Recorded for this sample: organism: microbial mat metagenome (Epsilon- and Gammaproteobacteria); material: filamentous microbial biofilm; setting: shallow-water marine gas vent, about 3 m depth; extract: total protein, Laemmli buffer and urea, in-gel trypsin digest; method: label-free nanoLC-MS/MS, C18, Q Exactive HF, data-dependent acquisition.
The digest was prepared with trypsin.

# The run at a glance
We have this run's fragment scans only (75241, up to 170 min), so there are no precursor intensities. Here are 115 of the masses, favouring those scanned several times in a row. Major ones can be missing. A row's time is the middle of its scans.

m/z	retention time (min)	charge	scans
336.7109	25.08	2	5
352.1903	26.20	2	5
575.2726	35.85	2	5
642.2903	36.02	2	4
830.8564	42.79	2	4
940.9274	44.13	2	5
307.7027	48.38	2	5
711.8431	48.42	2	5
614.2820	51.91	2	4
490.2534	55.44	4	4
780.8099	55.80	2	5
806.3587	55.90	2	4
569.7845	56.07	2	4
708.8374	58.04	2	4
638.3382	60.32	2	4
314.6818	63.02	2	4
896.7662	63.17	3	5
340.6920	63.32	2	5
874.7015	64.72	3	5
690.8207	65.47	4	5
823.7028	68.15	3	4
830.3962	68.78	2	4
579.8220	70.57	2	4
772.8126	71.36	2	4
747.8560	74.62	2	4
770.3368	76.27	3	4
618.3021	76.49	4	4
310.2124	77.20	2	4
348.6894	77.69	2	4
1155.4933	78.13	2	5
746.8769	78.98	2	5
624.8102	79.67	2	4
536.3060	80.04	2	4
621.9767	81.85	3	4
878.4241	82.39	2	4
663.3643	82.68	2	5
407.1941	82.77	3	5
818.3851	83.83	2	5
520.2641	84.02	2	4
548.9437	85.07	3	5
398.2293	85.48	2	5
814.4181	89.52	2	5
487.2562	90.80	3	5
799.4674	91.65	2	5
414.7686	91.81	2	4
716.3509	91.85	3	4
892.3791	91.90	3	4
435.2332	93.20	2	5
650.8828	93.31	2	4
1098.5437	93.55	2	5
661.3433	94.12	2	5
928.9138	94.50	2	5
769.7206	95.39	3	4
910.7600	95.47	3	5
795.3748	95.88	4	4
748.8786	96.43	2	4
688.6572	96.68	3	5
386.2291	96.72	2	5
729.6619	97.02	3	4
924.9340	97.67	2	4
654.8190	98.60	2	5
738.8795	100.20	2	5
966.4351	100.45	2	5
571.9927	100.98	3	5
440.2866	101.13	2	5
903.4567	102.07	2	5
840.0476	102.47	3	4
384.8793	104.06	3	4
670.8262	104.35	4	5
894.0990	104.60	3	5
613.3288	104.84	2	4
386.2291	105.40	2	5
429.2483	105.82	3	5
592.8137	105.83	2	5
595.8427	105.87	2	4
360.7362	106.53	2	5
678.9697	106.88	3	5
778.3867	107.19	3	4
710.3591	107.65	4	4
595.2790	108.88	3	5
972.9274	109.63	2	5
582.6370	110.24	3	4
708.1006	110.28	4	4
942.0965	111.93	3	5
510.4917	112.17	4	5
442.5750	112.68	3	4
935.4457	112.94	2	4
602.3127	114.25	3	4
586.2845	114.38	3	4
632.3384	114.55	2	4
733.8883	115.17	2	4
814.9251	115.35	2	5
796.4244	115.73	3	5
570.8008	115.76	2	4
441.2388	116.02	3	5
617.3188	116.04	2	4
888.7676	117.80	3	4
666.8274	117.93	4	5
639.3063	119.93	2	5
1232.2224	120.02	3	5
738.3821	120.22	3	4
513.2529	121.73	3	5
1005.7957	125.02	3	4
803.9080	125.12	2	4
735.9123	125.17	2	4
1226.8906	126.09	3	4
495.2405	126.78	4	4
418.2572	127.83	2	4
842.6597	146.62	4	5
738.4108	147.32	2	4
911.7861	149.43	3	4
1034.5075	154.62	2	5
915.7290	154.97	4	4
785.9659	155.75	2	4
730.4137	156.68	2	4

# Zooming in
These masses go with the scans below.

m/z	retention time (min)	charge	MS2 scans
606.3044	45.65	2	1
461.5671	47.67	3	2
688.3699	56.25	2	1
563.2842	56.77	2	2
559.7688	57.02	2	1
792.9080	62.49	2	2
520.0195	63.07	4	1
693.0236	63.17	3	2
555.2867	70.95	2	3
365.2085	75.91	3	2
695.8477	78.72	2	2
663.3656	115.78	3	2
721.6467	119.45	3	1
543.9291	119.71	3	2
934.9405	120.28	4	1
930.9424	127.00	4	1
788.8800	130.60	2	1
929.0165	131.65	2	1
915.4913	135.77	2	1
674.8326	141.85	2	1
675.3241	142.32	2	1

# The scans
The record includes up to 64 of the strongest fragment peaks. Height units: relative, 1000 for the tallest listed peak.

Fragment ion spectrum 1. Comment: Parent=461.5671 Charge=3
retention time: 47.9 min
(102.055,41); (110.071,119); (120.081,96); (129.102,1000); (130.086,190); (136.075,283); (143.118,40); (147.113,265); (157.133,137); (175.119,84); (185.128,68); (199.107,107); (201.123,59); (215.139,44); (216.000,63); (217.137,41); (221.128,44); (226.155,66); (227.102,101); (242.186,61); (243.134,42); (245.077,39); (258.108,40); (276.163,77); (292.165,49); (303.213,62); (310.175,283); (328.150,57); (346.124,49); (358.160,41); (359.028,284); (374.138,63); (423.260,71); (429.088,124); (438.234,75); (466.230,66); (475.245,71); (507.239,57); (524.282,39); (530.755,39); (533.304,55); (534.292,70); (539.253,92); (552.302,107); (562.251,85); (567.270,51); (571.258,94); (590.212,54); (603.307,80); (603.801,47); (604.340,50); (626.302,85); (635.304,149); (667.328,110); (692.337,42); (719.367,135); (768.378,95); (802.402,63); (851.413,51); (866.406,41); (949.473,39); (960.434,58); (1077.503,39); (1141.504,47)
Top hit: IKPEM(+15.99)TDEIYK (near certain, 99%)
Labelled peaks: 147.113 (y1), 310.175 (y2), 423.260 (y3), 552.302 (y4), 667.328 (y5), 768.378 (y6), 1141.504 (y9), 571.258 (y9^2), 635.304 (y10^2), 242.186 (b2), 960.434 (b8), 129.102 (y1-H2O), 130.086 (y1-NH3), 292.165 (y2-H2O), 534.292 (y4-H2O), 851.413 (y7-CH4SO), 1077.503 (y9-CH4SO), 562.251 (y9-H2O^2), 603.307 (y10-CH4SO^2), 626.302 (y10-H2O^2), 346.124 (internal TDE), 358.160 (internal DEI), 374.138 (internal PEM(+15.99)), 590.212 (internal PEM(+15.99)TD), 102.055 (E immonium), 136.075 (Y immonium)

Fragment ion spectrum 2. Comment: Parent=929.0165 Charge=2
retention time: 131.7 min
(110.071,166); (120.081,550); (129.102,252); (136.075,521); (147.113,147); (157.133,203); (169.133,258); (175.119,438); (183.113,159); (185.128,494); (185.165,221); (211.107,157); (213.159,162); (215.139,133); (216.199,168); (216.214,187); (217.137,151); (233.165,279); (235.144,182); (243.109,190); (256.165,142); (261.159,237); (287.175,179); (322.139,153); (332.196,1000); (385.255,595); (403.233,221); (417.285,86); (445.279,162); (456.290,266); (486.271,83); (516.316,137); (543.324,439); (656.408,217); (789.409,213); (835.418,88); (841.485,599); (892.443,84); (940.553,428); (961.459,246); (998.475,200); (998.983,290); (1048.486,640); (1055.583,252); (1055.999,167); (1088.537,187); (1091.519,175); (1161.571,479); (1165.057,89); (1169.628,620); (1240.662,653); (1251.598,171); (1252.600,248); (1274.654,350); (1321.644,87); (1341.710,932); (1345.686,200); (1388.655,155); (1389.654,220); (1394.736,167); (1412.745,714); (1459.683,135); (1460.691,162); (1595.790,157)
Top hit: AIFIATANDVGQISAPLR (near certain, 99%)
Labelled peaks: 175.119 (y1), 385.255 (y3), 456.290 (y4), 543.324 (y5), 656.408 (y6), 841.485 (y8), 940.553 (y9), 1055.583 (y10), 1169.628 (y11), 1240.662 (y12), 1341.710 (y13), 1412.745 (y14), 185.128 (b2), 332.196 (b3), 445.279 (b4), 516.316 (b5), 1394.736 (y14-H2O), 157.133 (a2), 417.285 (a4), 233.165 (internal IF-CO), 261.159 (internal IF), 120.081 (F immonium)

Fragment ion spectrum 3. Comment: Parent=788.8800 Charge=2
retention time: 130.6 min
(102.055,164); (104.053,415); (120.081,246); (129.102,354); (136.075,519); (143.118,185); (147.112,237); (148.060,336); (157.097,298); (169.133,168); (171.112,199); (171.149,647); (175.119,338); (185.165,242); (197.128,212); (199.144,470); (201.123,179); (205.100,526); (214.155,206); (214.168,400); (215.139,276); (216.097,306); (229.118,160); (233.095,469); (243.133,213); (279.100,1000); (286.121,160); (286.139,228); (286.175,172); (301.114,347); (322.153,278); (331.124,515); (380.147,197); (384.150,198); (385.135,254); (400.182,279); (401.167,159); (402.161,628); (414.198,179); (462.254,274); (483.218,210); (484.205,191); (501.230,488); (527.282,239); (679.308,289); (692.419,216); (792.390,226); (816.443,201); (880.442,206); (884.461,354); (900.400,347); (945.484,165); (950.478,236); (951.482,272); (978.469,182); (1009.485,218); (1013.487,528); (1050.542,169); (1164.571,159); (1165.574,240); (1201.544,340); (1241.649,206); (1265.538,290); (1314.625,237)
Top hit: TNDAVVDGQLLATME (near certain, 99%)
Labelled peaks: 148.060 (y1), 279.100 (y2), 380.147 (y3), 216.097 (b2), 331.124 (b3), 402.161 (b4), 501.230 (b5), 900.400 (b9), 1013.487 (b10), 384.150 (b4-H2O), 385.135 (b4-NH3), 483.218 (b5-H2O), 484.205 (b5-NH3), 286.139 (internal DAV), 286.175 (internal LAT), 301.114 (internal NDA), 400.182 (internal NDAV), 414.198 (internal DGQL), 102.055 (E immonium), 104.053 (M immonium)

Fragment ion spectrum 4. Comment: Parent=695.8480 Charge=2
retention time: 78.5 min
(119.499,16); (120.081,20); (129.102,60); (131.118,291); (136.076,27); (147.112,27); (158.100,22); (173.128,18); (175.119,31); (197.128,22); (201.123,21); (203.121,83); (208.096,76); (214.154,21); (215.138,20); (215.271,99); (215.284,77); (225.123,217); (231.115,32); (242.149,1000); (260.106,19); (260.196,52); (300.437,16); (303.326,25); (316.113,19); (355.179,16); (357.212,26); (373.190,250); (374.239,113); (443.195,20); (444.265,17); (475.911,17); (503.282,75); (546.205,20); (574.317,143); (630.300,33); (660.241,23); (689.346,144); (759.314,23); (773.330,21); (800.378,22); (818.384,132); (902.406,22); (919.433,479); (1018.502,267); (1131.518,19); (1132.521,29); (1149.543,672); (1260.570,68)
Top hit: unknown

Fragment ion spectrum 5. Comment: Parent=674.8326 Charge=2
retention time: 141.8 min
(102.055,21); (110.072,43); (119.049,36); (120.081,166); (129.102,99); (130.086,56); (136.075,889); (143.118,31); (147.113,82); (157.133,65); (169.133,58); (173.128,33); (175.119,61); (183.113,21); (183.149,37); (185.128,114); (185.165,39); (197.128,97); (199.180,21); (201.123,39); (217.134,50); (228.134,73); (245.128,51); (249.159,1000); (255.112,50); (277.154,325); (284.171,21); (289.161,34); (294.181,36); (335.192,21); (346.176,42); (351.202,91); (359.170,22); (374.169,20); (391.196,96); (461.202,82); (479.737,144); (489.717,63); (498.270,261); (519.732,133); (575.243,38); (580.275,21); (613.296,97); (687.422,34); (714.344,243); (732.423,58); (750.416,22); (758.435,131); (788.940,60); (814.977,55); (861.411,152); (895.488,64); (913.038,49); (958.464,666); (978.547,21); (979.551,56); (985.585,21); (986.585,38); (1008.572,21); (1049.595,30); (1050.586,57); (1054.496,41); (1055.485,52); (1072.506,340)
Top hit: YINPFTDFGFK (near certain, 99%)
Labelled peaks: 147.113 (y1), 294.181 (y2), 351.202 (y3), 498.270 (y4), 613.296 (y5), 714.344 (y6), 861.411 (y7), 958.464 (y8), 479.737 (y8^2), 1072.506 (y9), 277.154 (b2), 391.196 (b3), 1055.485 (b9), 129.102 (y1-H2O), 130.086 (y1-NH3), 1054.496 (y9-H2O), 374.169 (b3-NH3), 249.159 (a2), 217.134 (internal PF-CO), 228.134 (internal IN), 245.128 (internal PF), 346.176 (internal PFT), 359.170 (internal NPF), 461.202 (internal PFTD), 120.081 (F immonium), 136.075 (Y immonium)

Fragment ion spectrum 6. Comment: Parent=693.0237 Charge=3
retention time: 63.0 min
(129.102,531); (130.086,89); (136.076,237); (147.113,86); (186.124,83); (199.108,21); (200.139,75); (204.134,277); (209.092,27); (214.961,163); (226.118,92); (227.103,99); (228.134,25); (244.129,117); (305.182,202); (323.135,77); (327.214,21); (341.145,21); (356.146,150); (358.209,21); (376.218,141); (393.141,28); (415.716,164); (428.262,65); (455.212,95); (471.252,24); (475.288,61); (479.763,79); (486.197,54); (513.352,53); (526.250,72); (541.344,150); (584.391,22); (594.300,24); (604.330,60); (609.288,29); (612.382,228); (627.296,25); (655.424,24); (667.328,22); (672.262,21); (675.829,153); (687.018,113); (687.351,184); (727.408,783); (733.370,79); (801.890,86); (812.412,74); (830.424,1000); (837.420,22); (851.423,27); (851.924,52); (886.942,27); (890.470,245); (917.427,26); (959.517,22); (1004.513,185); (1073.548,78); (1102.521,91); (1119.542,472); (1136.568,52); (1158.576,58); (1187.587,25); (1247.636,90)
Top hit: RIGTLADYNE(+14.02)KPED(+14.02)AATGK (long shot, 25%); or RIGTLADYNEKPE(+14.02)D(+14.02)AATGK (long shot, 25%); or RIGTLADYNEK(+14.02)PED(+14.02)AATGK (long shot, 15%); or RIGTLADYNE(+14.02)KPE(+14.02)DAATGK (long shot, 10%)
Positional isomers that this scan does not fully resolve.
Labelled peaks for the first candidate: 147.113 (y1), 204.134 (y2), 305.182 (y3), 376.218 (y4), 1073.548 (y10), 1187.587 (y11), 594.300 (y11^2), 675.829 (y12^2), 327.214 (b3), 428.262 (b4), 541.344 (b5), 612.382 (b6), 727.408 (b7), 890.470 (b8), 1004.513 (b9), 851.423 (b15^2), 886.942 (b16^2), 129.102 (y1-H2O), 130.086 (y1-NH3), 186.124 (y2-H2O), 358.209 (y4-H2O), 513.352 (a5), 584.391 (a6), 687.018 (precursor-H2O^3), 687.351 (precursor-NH3^3), 199.108 (internal PE-CO), 209.092 (internal PE-H2O), 226.118 (internal AAT-H2O), 227.103 (internal PE), 244.129 (internal AAT), 356.146 (internal PED(+14.02)), 393.141 (internal DYN), 136.076 (Y immonium), 851.924 (b15^2 isotope)

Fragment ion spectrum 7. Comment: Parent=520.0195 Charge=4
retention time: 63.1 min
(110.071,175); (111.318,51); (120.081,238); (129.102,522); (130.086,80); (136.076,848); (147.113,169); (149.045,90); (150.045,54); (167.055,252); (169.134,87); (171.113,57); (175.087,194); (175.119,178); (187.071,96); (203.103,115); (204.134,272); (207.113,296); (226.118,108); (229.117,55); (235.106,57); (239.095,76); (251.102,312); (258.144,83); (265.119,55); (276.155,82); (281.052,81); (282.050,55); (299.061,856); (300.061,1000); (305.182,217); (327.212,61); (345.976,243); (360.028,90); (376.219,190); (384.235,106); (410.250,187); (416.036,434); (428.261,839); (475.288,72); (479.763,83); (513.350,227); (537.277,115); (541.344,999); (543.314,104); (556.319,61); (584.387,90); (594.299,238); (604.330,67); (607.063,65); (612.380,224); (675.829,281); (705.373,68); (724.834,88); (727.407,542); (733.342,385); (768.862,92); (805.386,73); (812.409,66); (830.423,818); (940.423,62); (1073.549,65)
Top hit: RIGTLADYNE(+14.02)KPED(+14.02)AATGK (long shot, 25%); or RIGTLADYNEKPE(+14.02)D(+14.02)AATGK (long shot, 25%); or RIGTLADYNEK(+14.02)PED(+14.02)AATGK (long shot, 15%); or RIGTLADYNE(+14.02)KPE(+14.02)DAATGK (long shot, 10%)
Positional isomers that this scan does not fully resolve.
Labelled peaks for the first candidate: 147.113 (y1), 204.134 (y2), 305.182 (y3), 376.219 (y4), 1073.549 (y10), 537.277 (y10^2), 594.299 (y11^2), 675.829 (y12^2), 733.342 (y13^2), 768.862 (y14^2), 327.212 (b3), 428.261 (b4), 541.344 (b5), 612.380 (b6), 727.407 (b7), 129.102 (y1-H2O), 130.086 (y1-NH3), 724.834 (y13-NH3^2), 410.250 (b4-H2O), 513.350 (a5), 584.387 (a6), 171.113 (internal IG), 187.071 (internal AD), 136.076 (Y immonium)

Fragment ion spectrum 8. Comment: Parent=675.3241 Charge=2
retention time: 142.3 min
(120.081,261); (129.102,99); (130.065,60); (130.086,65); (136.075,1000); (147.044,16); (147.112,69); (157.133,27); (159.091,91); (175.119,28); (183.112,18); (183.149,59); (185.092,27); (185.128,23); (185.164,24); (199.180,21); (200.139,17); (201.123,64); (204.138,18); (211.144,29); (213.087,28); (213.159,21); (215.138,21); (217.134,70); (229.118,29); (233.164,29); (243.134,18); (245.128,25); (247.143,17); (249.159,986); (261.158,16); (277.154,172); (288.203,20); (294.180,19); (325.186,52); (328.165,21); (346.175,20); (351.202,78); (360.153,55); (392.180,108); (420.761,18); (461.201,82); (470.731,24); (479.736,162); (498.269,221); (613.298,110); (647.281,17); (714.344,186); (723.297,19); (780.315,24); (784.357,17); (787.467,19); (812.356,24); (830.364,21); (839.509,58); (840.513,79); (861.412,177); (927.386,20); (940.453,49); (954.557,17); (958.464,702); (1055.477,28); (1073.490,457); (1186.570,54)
Against scan 5, this peptide measures about 0.98 Da heavier. The peaks in common include scan 5's y2, y3, y4, y5, y6, y7, y8 and y8^2. Moved by the same mass: that scan's b3 to 392.180, y9 to 1073.490.
Top hit: YIN(+0.98)PFTDFGFK (near certain, 99%)
Labelled peaks: 147.112 (y1), 294.180 (y2), 351.202 (y3), 498.269 (y4), 613.298 (y5), 714.344 (y6), 861.412 (y7), 958.464 (y8), 479.736 (y8^2), 1073.490 (y9), 1186.570 (y10), 277.154 (b2), 392.180 (b3), 129.102 (y1-H2O), 130.086 (y1-NH3), 940.453 (y8-H2O), 470.731 (y8-H2O^2), 1055.477 (y9-H2O), 249.159 (a2), 185.092 (internal N(+0.98)P-CO), 201.123 (internal IN(+0.98)-CO), 213.087 (internal N(+0.98)P), 217.134 (internal PF-CO), 229.118 (internal IN(+0.98)), 245.128 (internal PF), 328.165 (internal PFT-H2O), 346.175 (internal PFT), 360.153 (internal N(+0.98)PF), 461.201 (internal N(+0.98)PFT), 120.081 (F immonium), 136.075 (Y immonium)

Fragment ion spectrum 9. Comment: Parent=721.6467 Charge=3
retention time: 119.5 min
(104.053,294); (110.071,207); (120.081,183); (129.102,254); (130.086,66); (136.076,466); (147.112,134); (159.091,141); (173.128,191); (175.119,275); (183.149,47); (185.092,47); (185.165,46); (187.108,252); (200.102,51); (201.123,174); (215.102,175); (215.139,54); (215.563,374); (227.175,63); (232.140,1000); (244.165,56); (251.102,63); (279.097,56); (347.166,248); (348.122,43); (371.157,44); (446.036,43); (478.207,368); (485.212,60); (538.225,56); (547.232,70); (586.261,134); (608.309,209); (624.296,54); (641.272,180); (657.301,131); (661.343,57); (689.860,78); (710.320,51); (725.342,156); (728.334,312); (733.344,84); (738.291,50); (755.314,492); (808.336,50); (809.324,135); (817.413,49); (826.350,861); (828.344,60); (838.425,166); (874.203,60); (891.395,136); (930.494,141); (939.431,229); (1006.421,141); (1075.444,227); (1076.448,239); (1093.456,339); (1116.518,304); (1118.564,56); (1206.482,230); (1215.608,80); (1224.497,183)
Top hit: AFEHTAAYDSMIANYMN(+0.98)GR (near certain, 99%)
Labelled peaks: 175.119 (y1), 232.140 (y2), 347.166 (y3), 478.207 (y4), 641.272 (y5), 755.314 (y6), 826.350 (y7), 939.431 (y8), 485.212 (b4), 586.261 (b5), 657.301 (b6), 728.334 (b7), 891.395 (b8), 1006.421 (b9), 1093.456 (b10), 547.232 (b10^2), 1224.497 (b11), 738.291 (y6-NH3), 809.324 (y7-NH3), 710.320 (b7-H2O), 1075.444 (b10-H2O), 538.225 (b10-H2O^2), 1206.482 (b11-H2O), 251.102 (internal YD-CO), 279.097 (internal YD), 104.053 (M immonium), 110.071 (H immonium), 120.081 (F immonium), 136.076 (Y immonium), 1076.448 (b10-H2O isotope)

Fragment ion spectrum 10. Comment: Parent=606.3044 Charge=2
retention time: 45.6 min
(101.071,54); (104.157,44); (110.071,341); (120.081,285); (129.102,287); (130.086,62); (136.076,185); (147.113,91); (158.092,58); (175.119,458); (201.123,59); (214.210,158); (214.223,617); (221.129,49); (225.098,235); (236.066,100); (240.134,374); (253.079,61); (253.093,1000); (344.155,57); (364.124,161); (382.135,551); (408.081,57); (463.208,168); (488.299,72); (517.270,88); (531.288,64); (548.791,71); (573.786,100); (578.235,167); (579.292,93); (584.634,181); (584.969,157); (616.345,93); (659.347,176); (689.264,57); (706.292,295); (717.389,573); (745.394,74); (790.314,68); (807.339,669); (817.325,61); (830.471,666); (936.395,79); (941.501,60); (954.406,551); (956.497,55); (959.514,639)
Top hit: DHEITVVNER (near certain, 99%)
Labelled peaks: 175.119 (y1), 517.270 (y4), 616.345 (y5), 717.389 (y6), 830.471 (y7), 959.514 (y8), 548.791 (y9^2), 253.093 (b2), 382.135 (b3), 158.092 (y1-NH3), 941.501 (y8-H2O), 364.124 (b3-H2O), 225.098 (a2), 201.123 (internal TV), 110.071 (H immonium)

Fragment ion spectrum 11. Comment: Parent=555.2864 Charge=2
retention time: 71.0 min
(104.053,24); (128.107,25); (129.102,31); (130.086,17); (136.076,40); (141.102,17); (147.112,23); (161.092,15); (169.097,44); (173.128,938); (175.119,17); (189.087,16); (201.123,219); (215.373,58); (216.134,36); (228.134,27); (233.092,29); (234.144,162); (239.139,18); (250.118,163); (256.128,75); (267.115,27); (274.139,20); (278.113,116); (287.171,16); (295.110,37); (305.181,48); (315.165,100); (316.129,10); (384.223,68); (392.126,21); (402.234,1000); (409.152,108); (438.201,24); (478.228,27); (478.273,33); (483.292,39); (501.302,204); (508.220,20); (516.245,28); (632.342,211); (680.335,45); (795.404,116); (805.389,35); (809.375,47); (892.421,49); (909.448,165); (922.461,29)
Top hit: SLNYMVPASK (near certain, 99%)
Labelled peaks: 147.112 (y1), 234.144 (y2), 305.181 (y3), 402.234 (y4), 501.302 (y5), 632.342 (y6), 795.404 (y7), 909.448 (y8), 201.123 (b2), 315.165 (b3), 478.228 (b4), 805.389 (b7), 129.102 (y1-H2O), 130.086 (y1-NH3), 216.134 (y2-H2O), 384.223 (y4-H2O), 483.292 (y5-H2O), 892.421 (y8-NH3), 173.128 (a2), 287.171 (a3), 141.102 (internal PA-CO), 169.097 (internal PA), 228.134 (internal LN), 250.118 (internal NY-CO), 256.128 (internal PAS), 267.115 (internal YM-CO), 278.113 (internal NY), 295.110 (internal YM), 409.152 (internal NYM), 508.220 (internal NYMV), 104.053 (M immonium), 136.076 (Y immonium)

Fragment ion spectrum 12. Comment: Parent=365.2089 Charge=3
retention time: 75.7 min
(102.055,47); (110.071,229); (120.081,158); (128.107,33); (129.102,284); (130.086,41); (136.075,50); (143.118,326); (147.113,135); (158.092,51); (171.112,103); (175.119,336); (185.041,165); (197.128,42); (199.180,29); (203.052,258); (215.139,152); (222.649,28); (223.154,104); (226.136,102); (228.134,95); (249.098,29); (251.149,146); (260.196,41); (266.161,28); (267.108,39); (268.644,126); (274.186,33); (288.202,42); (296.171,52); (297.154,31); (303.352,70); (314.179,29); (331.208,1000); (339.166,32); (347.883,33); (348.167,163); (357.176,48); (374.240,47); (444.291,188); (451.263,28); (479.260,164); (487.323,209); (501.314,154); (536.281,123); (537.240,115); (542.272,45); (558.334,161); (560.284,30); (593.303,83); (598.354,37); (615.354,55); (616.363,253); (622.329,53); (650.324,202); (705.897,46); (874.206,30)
Top hit: HIDLGGGLGVR (near certain, 99%)
Labelled peaks: 175.119 (y1), 274.186 (y2), 331.208 (y3), 444.291 (y4), 222.649 (y4^2), 501.314 (y5), 558.334 (y6), 615.354 (y7), 251.149 (b2), 479.260 (b4), 536.281 (b5), 268.644 (b5^2), 593.303 (b6), 297.154 (b6^2), 650.324 (b7), 158.092 (y1-NH3), 314.179 (y3-NH3), 348.167 (b3-H2O), 223.154 (a2), 451.263 (a4), 622.329 (a7), 143.118 (internal LG-CO), 171.112 (internal LG), 228.134 (internal LGG), 110.071 (H immonium)

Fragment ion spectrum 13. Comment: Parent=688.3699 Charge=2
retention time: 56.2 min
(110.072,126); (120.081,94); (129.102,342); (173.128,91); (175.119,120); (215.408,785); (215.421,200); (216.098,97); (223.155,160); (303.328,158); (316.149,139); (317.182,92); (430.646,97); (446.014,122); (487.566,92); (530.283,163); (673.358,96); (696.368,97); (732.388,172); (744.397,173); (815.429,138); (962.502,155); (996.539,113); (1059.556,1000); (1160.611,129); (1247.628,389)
Top hit: KSTPFAAQVAAER (near certain, 99%)
Labelled peaks: 175.119 (y1), 673.358 (y6), 744.397 (y7), 815.429 (y8), 962.502 (y9), 1059.556 (y10), 530.283 (y10^2), 1160.611 (y11), 1247.628 (y12), 317.182 (b3), 120.081 (F immonium)

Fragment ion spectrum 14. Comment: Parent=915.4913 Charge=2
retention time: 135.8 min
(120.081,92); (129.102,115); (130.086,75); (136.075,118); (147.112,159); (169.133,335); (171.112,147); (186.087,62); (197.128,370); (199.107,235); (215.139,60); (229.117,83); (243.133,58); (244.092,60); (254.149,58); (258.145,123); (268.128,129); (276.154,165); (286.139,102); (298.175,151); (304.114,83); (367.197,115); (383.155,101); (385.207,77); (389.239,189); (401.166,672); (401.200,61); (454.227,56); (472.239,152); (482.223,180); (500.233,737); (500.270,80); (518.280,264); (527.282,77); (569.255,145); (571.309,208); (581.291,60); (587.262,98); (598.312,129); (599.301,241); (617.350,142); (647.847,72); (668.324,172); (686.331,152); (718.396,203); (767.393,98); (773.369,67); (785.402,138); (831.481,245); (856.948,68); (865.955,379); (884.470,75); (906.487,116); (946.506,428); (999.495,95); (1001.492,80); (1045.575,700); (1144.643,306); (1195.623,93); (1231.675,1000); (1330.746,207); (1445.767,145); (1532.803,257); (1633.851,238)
Top hit: VPTSDVSVVDLTVELEK (near certain, 99%)
Labelled peaks: 147.112 (y1), 276.154 (y2), 389.239 (y3), 518.280 (y4), 617.350 (y5), 718.396 (y6), 831.481 (y7), 946.506 (y8), 1045.575 (y9), 1144.643 (y10), 1231.675 (y11), 1330.746 (y12), 1445.767 (y13), 1532.803 (y14), 1633.851 (y15), 865.955 (y16^2), 197.128 (b2), 298.175 (b3), 385.207 (b4), 500.233 (b5), 599.301 (b6), 686.331 (b7), 785.402 (b8), 884.470 (b9), 999.495 (b10), 129.102 (y1-H2O), 130.086 (y1-NH3), 258.145 (y2-H2O), 500.270 (y4-H2O), 856.948 (y16-H2O^2), 367.197 (b4-H2O), 482.223 (b5-H2O), 581.291 (b6-H2O), 668.324 (b7-H2O), 767.393 (b8-H2O), 1195.623 (b12-H2O), 169.133 (a2), 472.239 (a5), 571.309 (a6), 906.487 (precursor-H2O^2), 171.112 (internal PT-CO), 199.107 (internal PT), 215.139 (internal LT), 229.117 (internal DL), 243.133 (internal EL), 268.128 (internal PTS-H2O), 286.139 (internal PTS), 304.114 (internal TSD), 401.166 (internal PTSD), 401.200 (internal DVSV), 587.262 (internal PTSDVS)

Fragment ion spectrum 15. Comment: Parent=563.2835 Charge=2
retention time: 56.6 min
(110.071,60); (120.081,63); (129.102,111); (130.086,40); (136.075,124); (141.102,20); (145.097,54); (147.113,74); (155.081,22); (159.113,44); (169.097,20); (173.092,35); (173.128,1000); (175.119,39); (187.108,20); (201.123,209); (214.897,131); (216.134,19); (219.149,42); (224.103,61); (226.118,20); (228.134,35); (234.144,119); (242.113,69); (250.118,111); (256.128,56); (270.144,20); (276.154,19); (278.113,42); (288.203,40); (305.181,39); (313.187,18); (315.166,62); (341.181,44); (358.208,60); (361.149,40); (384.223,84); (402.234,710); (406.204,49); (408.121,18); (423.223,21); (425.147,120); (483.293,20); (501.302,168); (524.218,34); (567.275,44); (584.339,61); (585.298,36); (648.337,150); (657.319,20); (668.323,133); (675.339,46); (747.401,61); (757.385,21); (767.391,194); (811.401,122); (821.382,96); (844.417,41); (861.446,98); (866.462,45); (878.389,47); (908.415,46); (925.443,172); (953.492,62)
Compared with scan 11, the neutral mass is about 15.99 Da heavier. Recurring here: scan 11's b2, b3, y1, y2, y3, y4 and y5. Moved by the same mass: that scan's b7 to 821.382, y6 to 648.337, y7 to 811.401, y8 to 925.443.
Top hit: SLNYM(+15.99)VPASK (near certain, 99%)
Labelled peaks: 147.113 (y1), 234.144 (y2), 305.181 (y3), 402.234 (y4), 501.302 (y5), 648.337 (y6), 811.401 (y7), 406.204 (y7^2), 925.443 (y8), 201.123 (b2), 315.166 (b3), 821.382 (b7), 129.102 (y1-H2O), 130.086 (y1-NH3), 216.134 (y2-H2O), 384.223 (y4-H2O), 483.293 (y5-H2O), 584.339 (y6-CH4SO), 747.401 (y7-CH4SO), 861.446 (y8-CH4SO), 908.415 (y8-NH3), 757.385 (b7-CH4SO), 173.128 (a2), 141.102 (internal PA-CO), 169.097 (internal PA), 228.134 (internal LN), 250.118 (internal NY-CO), 256.128 (internal PAS), 278.113 (internal NY), 425.147 (internal NYM(+15.99)), 524.218 (internal NYM(+15.99)V), 136.075 (Y immonium)

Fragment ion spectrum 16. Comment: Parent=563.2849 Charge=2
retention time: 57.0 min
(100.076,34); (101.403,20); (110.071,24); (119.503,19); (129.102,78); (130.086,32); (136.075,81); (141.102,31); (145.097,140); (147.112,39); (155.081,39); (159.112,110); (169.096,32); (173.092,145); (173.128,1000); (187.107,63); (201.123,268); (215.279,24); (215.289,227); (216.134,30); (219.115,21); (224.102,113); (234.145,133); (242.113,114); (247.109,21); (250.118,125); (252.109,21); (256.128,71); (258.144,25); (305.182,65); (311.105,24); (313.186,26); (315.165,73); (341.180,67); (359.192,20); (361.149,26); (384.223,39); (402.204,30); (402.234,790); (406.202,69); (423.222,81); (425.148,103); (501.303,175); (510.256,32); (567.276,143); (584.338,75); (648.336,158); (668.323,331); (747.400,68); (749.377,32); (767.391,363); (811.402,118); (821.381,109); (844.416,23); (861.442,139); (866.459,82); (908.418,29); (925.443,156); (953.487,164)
The same precursor as scan 15 and at about the same time. The peaks in common include that scan's y2, y3, y4, y5, y6, y7, y7^2 and y8.
Top hit: SLNYM(+15.99)VPASK (near certain, 99%)
Labelled peaks: 147.112 (y1), 234.145 (y2), 305.182 (y3), 402.234 (y4), 501.303 (y5), 648.336 (y6), 811.402 (y7), 406.202 (y7^2), 925.443 (y8), 201.123 (b2), 315.165 (b3), 821.381 (b7), 129.102 (y1-H2O), 130.086 (y1-NH3), 216.134 (y2-H2O), 384.223 (y4-H2O), 584.338 (y6-CH4SO), 747.400 (y7-CH4SO), 861.442 (y8-CH4SO), 908.418 (y8-NH3), 173.128 (a2), 141.102 (internal PA-CO), 169.096 (internal PA), 219.115 (internal M(+15.99)V-CO), 247.109 (internal M(+15.99)V), 256.128 (internal PAS), 311.105 (internal YM(+15.99)), 425.148 (internal NYM(+15.99)), 136.075 (Y immonium)

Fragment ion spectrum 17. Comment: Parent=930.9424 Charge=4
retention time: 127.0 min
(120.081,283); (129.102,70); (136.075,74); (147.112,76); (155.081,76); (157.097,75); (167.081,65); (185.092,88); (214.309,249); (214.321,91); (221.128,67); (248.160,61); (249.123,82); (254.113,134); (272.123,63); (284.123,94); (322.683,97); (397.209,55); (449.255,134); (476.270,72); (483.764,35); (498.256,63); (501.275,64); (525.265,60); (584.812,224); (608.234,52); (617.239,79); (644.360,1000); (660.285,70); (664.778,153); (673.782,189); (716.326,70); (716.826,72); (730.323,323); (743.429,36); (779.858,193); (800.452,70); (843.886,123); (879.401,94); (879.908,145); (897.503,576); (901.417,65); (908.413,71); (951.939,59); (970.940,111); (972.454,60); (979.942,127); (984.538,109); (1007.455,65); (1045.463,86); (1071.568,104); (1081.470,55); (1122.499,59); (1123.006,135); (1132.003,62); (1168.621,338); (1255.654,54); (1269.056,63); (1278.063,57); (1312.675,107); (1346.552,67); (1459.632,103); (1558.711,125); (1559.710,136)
Top hit: FTGC(+57.02)YHGHADSLLVQAGSGMATFGSPSSPGVPADLTK (near certain, 99%)
Labelled peaks: 147.112 (y1), 248.160 (y2), 476.270 (y4), 644.360 (y6), 322.683 (y6^2), 743.429 (y7), 800.452 (y8), 897.503 (y9), 449.255 (y9^2), 984.538 (y10), 1071.568 (y11), 1168.621 (y12), 584.812 (y12^2), 1255.654 (y13), 1312.675 (y14), 249.123 (b2), 617.239 (b11^2), 1346.552 (b12), 673.782 (b12^2), 1459.632 (b13), 730.323 (b13^2), 1558.711 (b14), 779.858 (b14^2), 843.886 (b15^2), 879.401 (b16^2), 979.942 (b19^2), 1045.463 (b20^2), 129.102 (y1-H2O), 483.764 (y10-H2O^2), 608.234 (b11-H2O^2), 664.778 (b12-H2O^2), 970.940 (b19-H2O^2), 1122.499 (b22-H2O^2), 221.128 (a2), 155.081 (internal PG), 157.097 (internal GV), 167.081 (internal SP-H2O), 185.092 (internal SP), 254.113 (internal SPS-H2O), 272.123 (internal SPS), 284.123 (internal PAD), 397.209 (internal PADL), 498.256 (internal PADLT), 525.265 (internal PSSPGV), 120.081 (F immonium), 136.075 (Y immonium), 879.908 (b16^2 isotope), 1123.006 (b22-H2O^2 isotope), 1559.710 (b14 isotope)

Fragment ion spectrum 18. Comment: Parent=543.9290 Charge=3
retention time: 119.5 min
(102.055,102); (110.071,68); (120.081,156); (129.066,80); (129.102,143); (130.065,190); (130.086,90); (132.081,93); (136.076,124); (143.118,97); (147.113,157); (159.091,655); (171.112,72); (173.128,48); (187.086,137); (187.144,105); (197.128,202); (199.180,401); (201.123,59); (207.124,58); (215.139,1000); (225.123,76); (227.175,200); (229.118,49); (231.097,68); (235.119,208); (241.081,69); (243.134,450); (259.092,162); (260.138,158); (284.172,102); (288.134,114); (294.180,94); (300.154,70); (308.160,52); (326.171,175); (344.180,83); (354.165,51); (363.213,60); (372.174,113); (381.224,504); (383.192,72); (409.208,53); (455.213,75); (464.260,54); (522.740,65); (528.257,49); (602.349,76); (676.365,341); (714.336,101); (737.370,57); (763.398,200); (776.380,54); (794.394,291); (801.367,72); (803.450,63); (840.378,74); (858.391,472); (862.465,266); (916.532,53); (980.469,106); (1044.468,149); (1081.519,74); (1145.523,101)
Top hit: LEELTWGSWM(+15.99)PHK (near certain, 99%)
Labelled peaks: 147.113 (y1), 284.172 (y2), 381.224 (y3), 528.257 (y4), 714.336 (y5), 801.367 (y6), 858.391 (y7), 1044.468 (y8), 522.740 (y8^2), 1145.523 (y9), 243.134 (b2), 372.174 (b3), 129.102 (y1-H2O), 130.086 (y1-NH3), 363.213 (y3-H2O), 464.260 (y4-CH4SO), 737.370 (y6-CH4SO), 794.394 (y7-CH4SO), 840.378 (y7-H2O), 980.469 (y8-CH4SO), 1081.519 (y9-CH4SO), 225.123 (b2-H2O), 354.165 (b3-H2O), 215.139 (a2), 344.180 (a3), 207.124 (internal PH-CO), 231.097 (internal EE-CO), 235.119 (internal PH), 241.081 (internal EE-H2O), 259.092 (internal EE), 260.138 (internal TW-CO), 288.134 (internal TW), 102.055 (E immonium), 110.071 (H immonium), 159.091 (W immonium)

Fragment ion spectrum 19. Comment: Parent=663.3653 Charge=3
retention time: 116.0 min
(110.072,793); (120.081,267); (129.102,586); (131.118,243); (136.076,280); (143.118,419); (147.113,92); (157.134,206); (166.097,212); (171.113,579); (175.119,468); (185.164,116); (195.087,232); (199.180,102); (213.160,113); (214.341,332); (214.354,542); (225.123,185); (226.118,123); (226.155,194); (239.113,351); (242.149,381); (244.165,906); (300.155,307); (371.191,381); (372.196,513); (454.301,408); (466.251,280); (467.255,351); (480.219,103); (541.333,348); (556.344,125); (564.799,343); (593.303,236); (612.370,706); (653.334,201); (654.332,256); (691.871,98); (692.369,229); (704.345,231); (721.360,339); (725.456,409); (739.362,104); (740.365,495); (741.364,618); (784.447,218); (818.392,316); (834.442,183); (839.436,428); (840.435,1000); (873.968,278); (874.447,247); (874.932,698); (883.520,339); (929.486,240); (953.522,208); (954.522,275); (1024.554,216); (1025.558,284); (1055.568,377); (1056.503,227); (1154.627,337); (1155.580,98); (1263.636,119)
Top hit: KDFTILIVTHNMQQAAR as its M+2 isotope (likely, 70%)
Labelled peaks: 175.119 (y1), 704.345 (y6), 818.392 (y7), 1056.503 (y9), 1155.580 (y10), 929.486 (y16^2), 226.118 (b2-H2O), 110.072 (H immonium), 120.081 (F immonium)

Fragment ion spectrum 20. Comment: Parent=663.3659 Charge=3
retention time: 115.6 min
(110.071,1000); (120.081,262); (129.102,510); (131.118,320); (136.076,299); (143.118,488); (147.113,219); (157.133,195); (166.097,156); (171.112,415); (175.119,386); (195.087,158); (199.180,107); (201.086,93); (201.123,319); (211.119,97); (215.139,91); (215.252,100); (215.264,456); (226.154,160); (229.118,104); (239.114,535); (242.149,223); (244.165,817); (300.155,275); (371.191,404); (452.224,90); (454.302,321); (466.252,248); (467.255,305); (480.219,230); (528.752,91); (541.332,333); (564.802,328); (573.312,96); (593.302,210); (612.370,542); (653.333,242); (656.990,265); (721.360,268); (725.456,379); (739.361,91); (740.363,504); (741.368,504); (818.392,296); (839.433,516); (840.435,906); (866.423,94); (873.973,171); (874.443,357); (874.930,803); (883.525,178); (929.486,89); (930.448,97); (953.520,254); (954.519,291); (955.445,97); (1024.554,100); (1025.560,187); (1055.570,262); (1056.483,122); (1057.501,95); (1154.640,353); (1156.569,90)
Top hit: KDFTILIVTHNMQQAAR as its M+2 isotope (toss-up, 55%); or QLNHELISGVSQIDLPPK (long shot, 10%)
More than one peptide fits the precursor and some of the fragments.
Labelled peaks for the first candidate: 175.119 (y1), 573.312 (y5), 818.392 (y7), 955.445 (y8), 1056.483 (y9), 528.752 (y9^2), 929.486 (y16^2), 110.071 (H immonium), 120.081 (F immonium)

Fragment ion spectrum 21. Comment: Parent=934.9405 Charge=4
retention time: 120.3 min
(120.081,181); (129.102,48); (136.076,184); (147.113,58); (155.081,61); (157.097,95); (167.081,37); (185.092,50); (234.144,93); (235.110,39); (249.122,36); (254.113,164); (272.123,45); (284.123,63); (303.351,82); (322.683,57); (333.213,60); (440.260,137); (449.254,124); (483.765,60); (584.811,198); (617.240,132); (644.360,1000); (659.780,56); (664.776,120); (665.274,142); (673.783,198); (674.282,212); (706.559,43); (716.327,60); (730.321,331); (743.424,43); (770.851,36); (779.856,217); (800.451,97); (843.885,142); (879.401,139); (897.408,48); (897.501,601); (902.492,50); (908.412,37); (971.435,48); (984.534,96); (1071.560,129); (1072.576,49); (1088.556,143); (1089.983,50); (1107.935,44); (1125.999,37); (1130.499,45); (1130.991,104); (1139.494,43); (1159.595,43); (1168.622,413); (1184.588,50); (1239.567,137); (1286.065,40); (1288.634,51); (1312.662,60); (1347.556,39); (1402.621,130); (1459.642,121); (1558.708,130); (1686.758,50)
Relative to scan 17, this peptide measures about 15.99 Da heavier. Shared peaks include scan 17's y8, y9, y9^2, y10, y11, y12, y12^2 and y14.
Top hit: FTGC(+57.02)YHGHADSLLVQAGSGM(+15.99)ATFGSPSSPGVPADLTK (very likely, 90%)
Labelled peaks: 147.113 (y1), 644.360 (y6), 322.683 (y6^2), 743.424 (y7), 800.451 (y8), 897.501 (y9), 449.254 (y9^2), 984.534 (y10), 1071.560 (y11), 1168.622 (y12), 584.811 (y12^2), 1312.662 (y14), 249.122 (b2), 617.240 (b11^2), 673.783 (b12^2), 1459.642 (b13), 730.321 (b13^2), 1558.708 (b14), 779.856 (b14^2), 1686.758 (b15), 843.885 (b15^2), 879.401 (b16^2), 1139.494 (b22^2), 129.102 (y1-H2O), 483.765 (y10-H2O^2), 664.776 (b12-H2O^2), 770.851 (b14-H2O^2), 971.435 (b19-NH3^2), 1130.499 (b22-H2O^2), 1130.991 (b22-NH3^2), 155.081 (internal PG), 157.097 (internal GV), 167.081 (internal SP-H2O), 185.092 (internal SP), 254.113 (internal SPS-H2O), 272.123 (internal SPS), 284.123 (internal PAD), 120.081 (F immonium), 136.076 (Y immonium), 665.274 (b12-H2O^2 isotope), 674.282 (b12^2 isotope)

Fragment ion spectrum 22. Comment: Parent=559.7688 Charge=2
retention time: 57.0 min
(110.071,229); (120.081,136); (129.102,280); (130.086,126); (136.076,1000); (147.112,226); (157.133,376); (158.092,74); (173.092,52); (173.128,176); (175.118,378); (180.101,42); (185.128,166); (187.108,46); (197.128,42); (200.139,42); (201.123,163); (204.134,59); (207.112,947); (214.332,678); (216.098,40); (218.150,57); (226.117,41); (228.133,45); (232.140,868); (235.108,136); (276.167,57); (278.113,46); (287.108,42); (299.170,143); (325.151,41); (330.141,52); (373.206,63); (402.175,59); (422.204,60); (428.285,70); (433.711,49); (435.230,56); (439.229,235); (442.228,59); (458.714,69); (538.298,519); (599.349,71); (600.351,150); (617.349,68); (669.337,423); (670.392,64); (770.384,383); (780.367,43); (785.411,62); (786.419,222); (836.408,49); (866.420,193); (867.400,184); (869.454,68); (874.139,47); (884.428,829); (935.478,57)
Top hit: AYNTMVYTR (near certain, 99%)
Labelled peaks: 175.118 (y1), 276.167 (y2), 439.229 (y3), 538.298 (y4), 669.337 (y5), 770.384 (y6), 884.428 (y7), 235.108 (b2), 158.092 (y1-NH3), 422.204 (y3-NH3), 866.420 (y7-H2O), 867.400 (y7-NH3), 433.711 (y7-H2O^2), 207.112 (a2), 216.098 (internal NT), 278.113 (internal YN), 136.076 (Y immonium)

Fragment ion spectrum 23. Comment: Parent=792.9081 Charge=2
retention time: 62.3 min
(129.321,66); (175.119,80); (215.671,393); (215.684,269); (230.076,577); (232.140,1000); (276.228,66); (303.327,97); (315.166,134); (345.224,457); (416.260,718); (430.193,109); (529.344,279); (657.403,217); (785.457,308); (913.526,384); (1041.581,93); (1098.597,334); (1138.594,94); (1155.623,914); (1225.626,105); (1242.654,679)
Top hit: GGDLSGGQQQQLAIGR (near certain, 99%)
Labelled peaks: 175.119 (y1), 232.140 (y2), 345.224 (y3), 416.260 (y4), 529.344 (y5), 657.403 (y6), 785.457 (y7), 913.526 (y8), 1041.581 (y9), 1098.597 (y10), 1155.623 (y11), 1242.654 (y12), 230.076 (b3), 430.193 (b5), 1138.594 (y11-NH3), 1225.626 (y12-NH3), 315.166 (internal LSGG)

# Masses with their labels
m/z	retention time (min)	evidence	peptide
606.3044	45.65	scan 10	DHEITVVNER
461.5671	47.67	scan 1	IKPEM(+15.99)TDEIYK
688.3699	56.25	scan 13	KSTPFAAQVAAER
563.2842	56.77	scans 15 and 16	SLNYM(+15.99)VPASK
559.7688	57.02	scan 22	AYNTMVYTR
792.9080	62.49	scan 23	GGDLSGGQQQQLAIGR
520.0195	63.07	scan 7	RIGTLADYNE(+14.02)KPED(+14.02)AATGK (only a guess)
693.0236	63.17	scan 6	RIGTLADYNE(+14.02)KPED(+14.02)AATGK (only a guess)
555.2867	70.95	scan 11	SLNYMVPASK
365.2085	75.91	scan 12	HIDLGGGLGVR
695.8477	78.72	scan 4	unknown
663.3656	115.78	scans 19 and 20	KDFTILIVTHNMQQAAR as its M+2 isotope (uncertain)
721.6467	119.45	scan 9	AFEHTAAYDSMIANYMN(+0.98)GR
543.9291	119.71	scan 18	LEELTWGSWM(+15.99)PHK
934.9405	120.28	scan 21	FTGC(+57.02)YHGHADSLLVQAGSGM(+15.99)ATFGSPSSPGVPADLTK
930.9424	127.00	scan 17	FTGC(+57.02)YHGHADSLLVQAGSGMATFGSPSSPGVPADLTK
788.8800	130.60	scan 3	TNDAVVDGQLLATME
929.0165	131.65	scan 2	AIFIATANDVGQISAPLR
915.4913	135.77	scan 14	VPTSDVSVVDLTVELEK
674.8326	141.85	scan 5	YINPFTDFGFK
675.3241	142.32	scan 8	YIN(+0.98)PFTDFGFK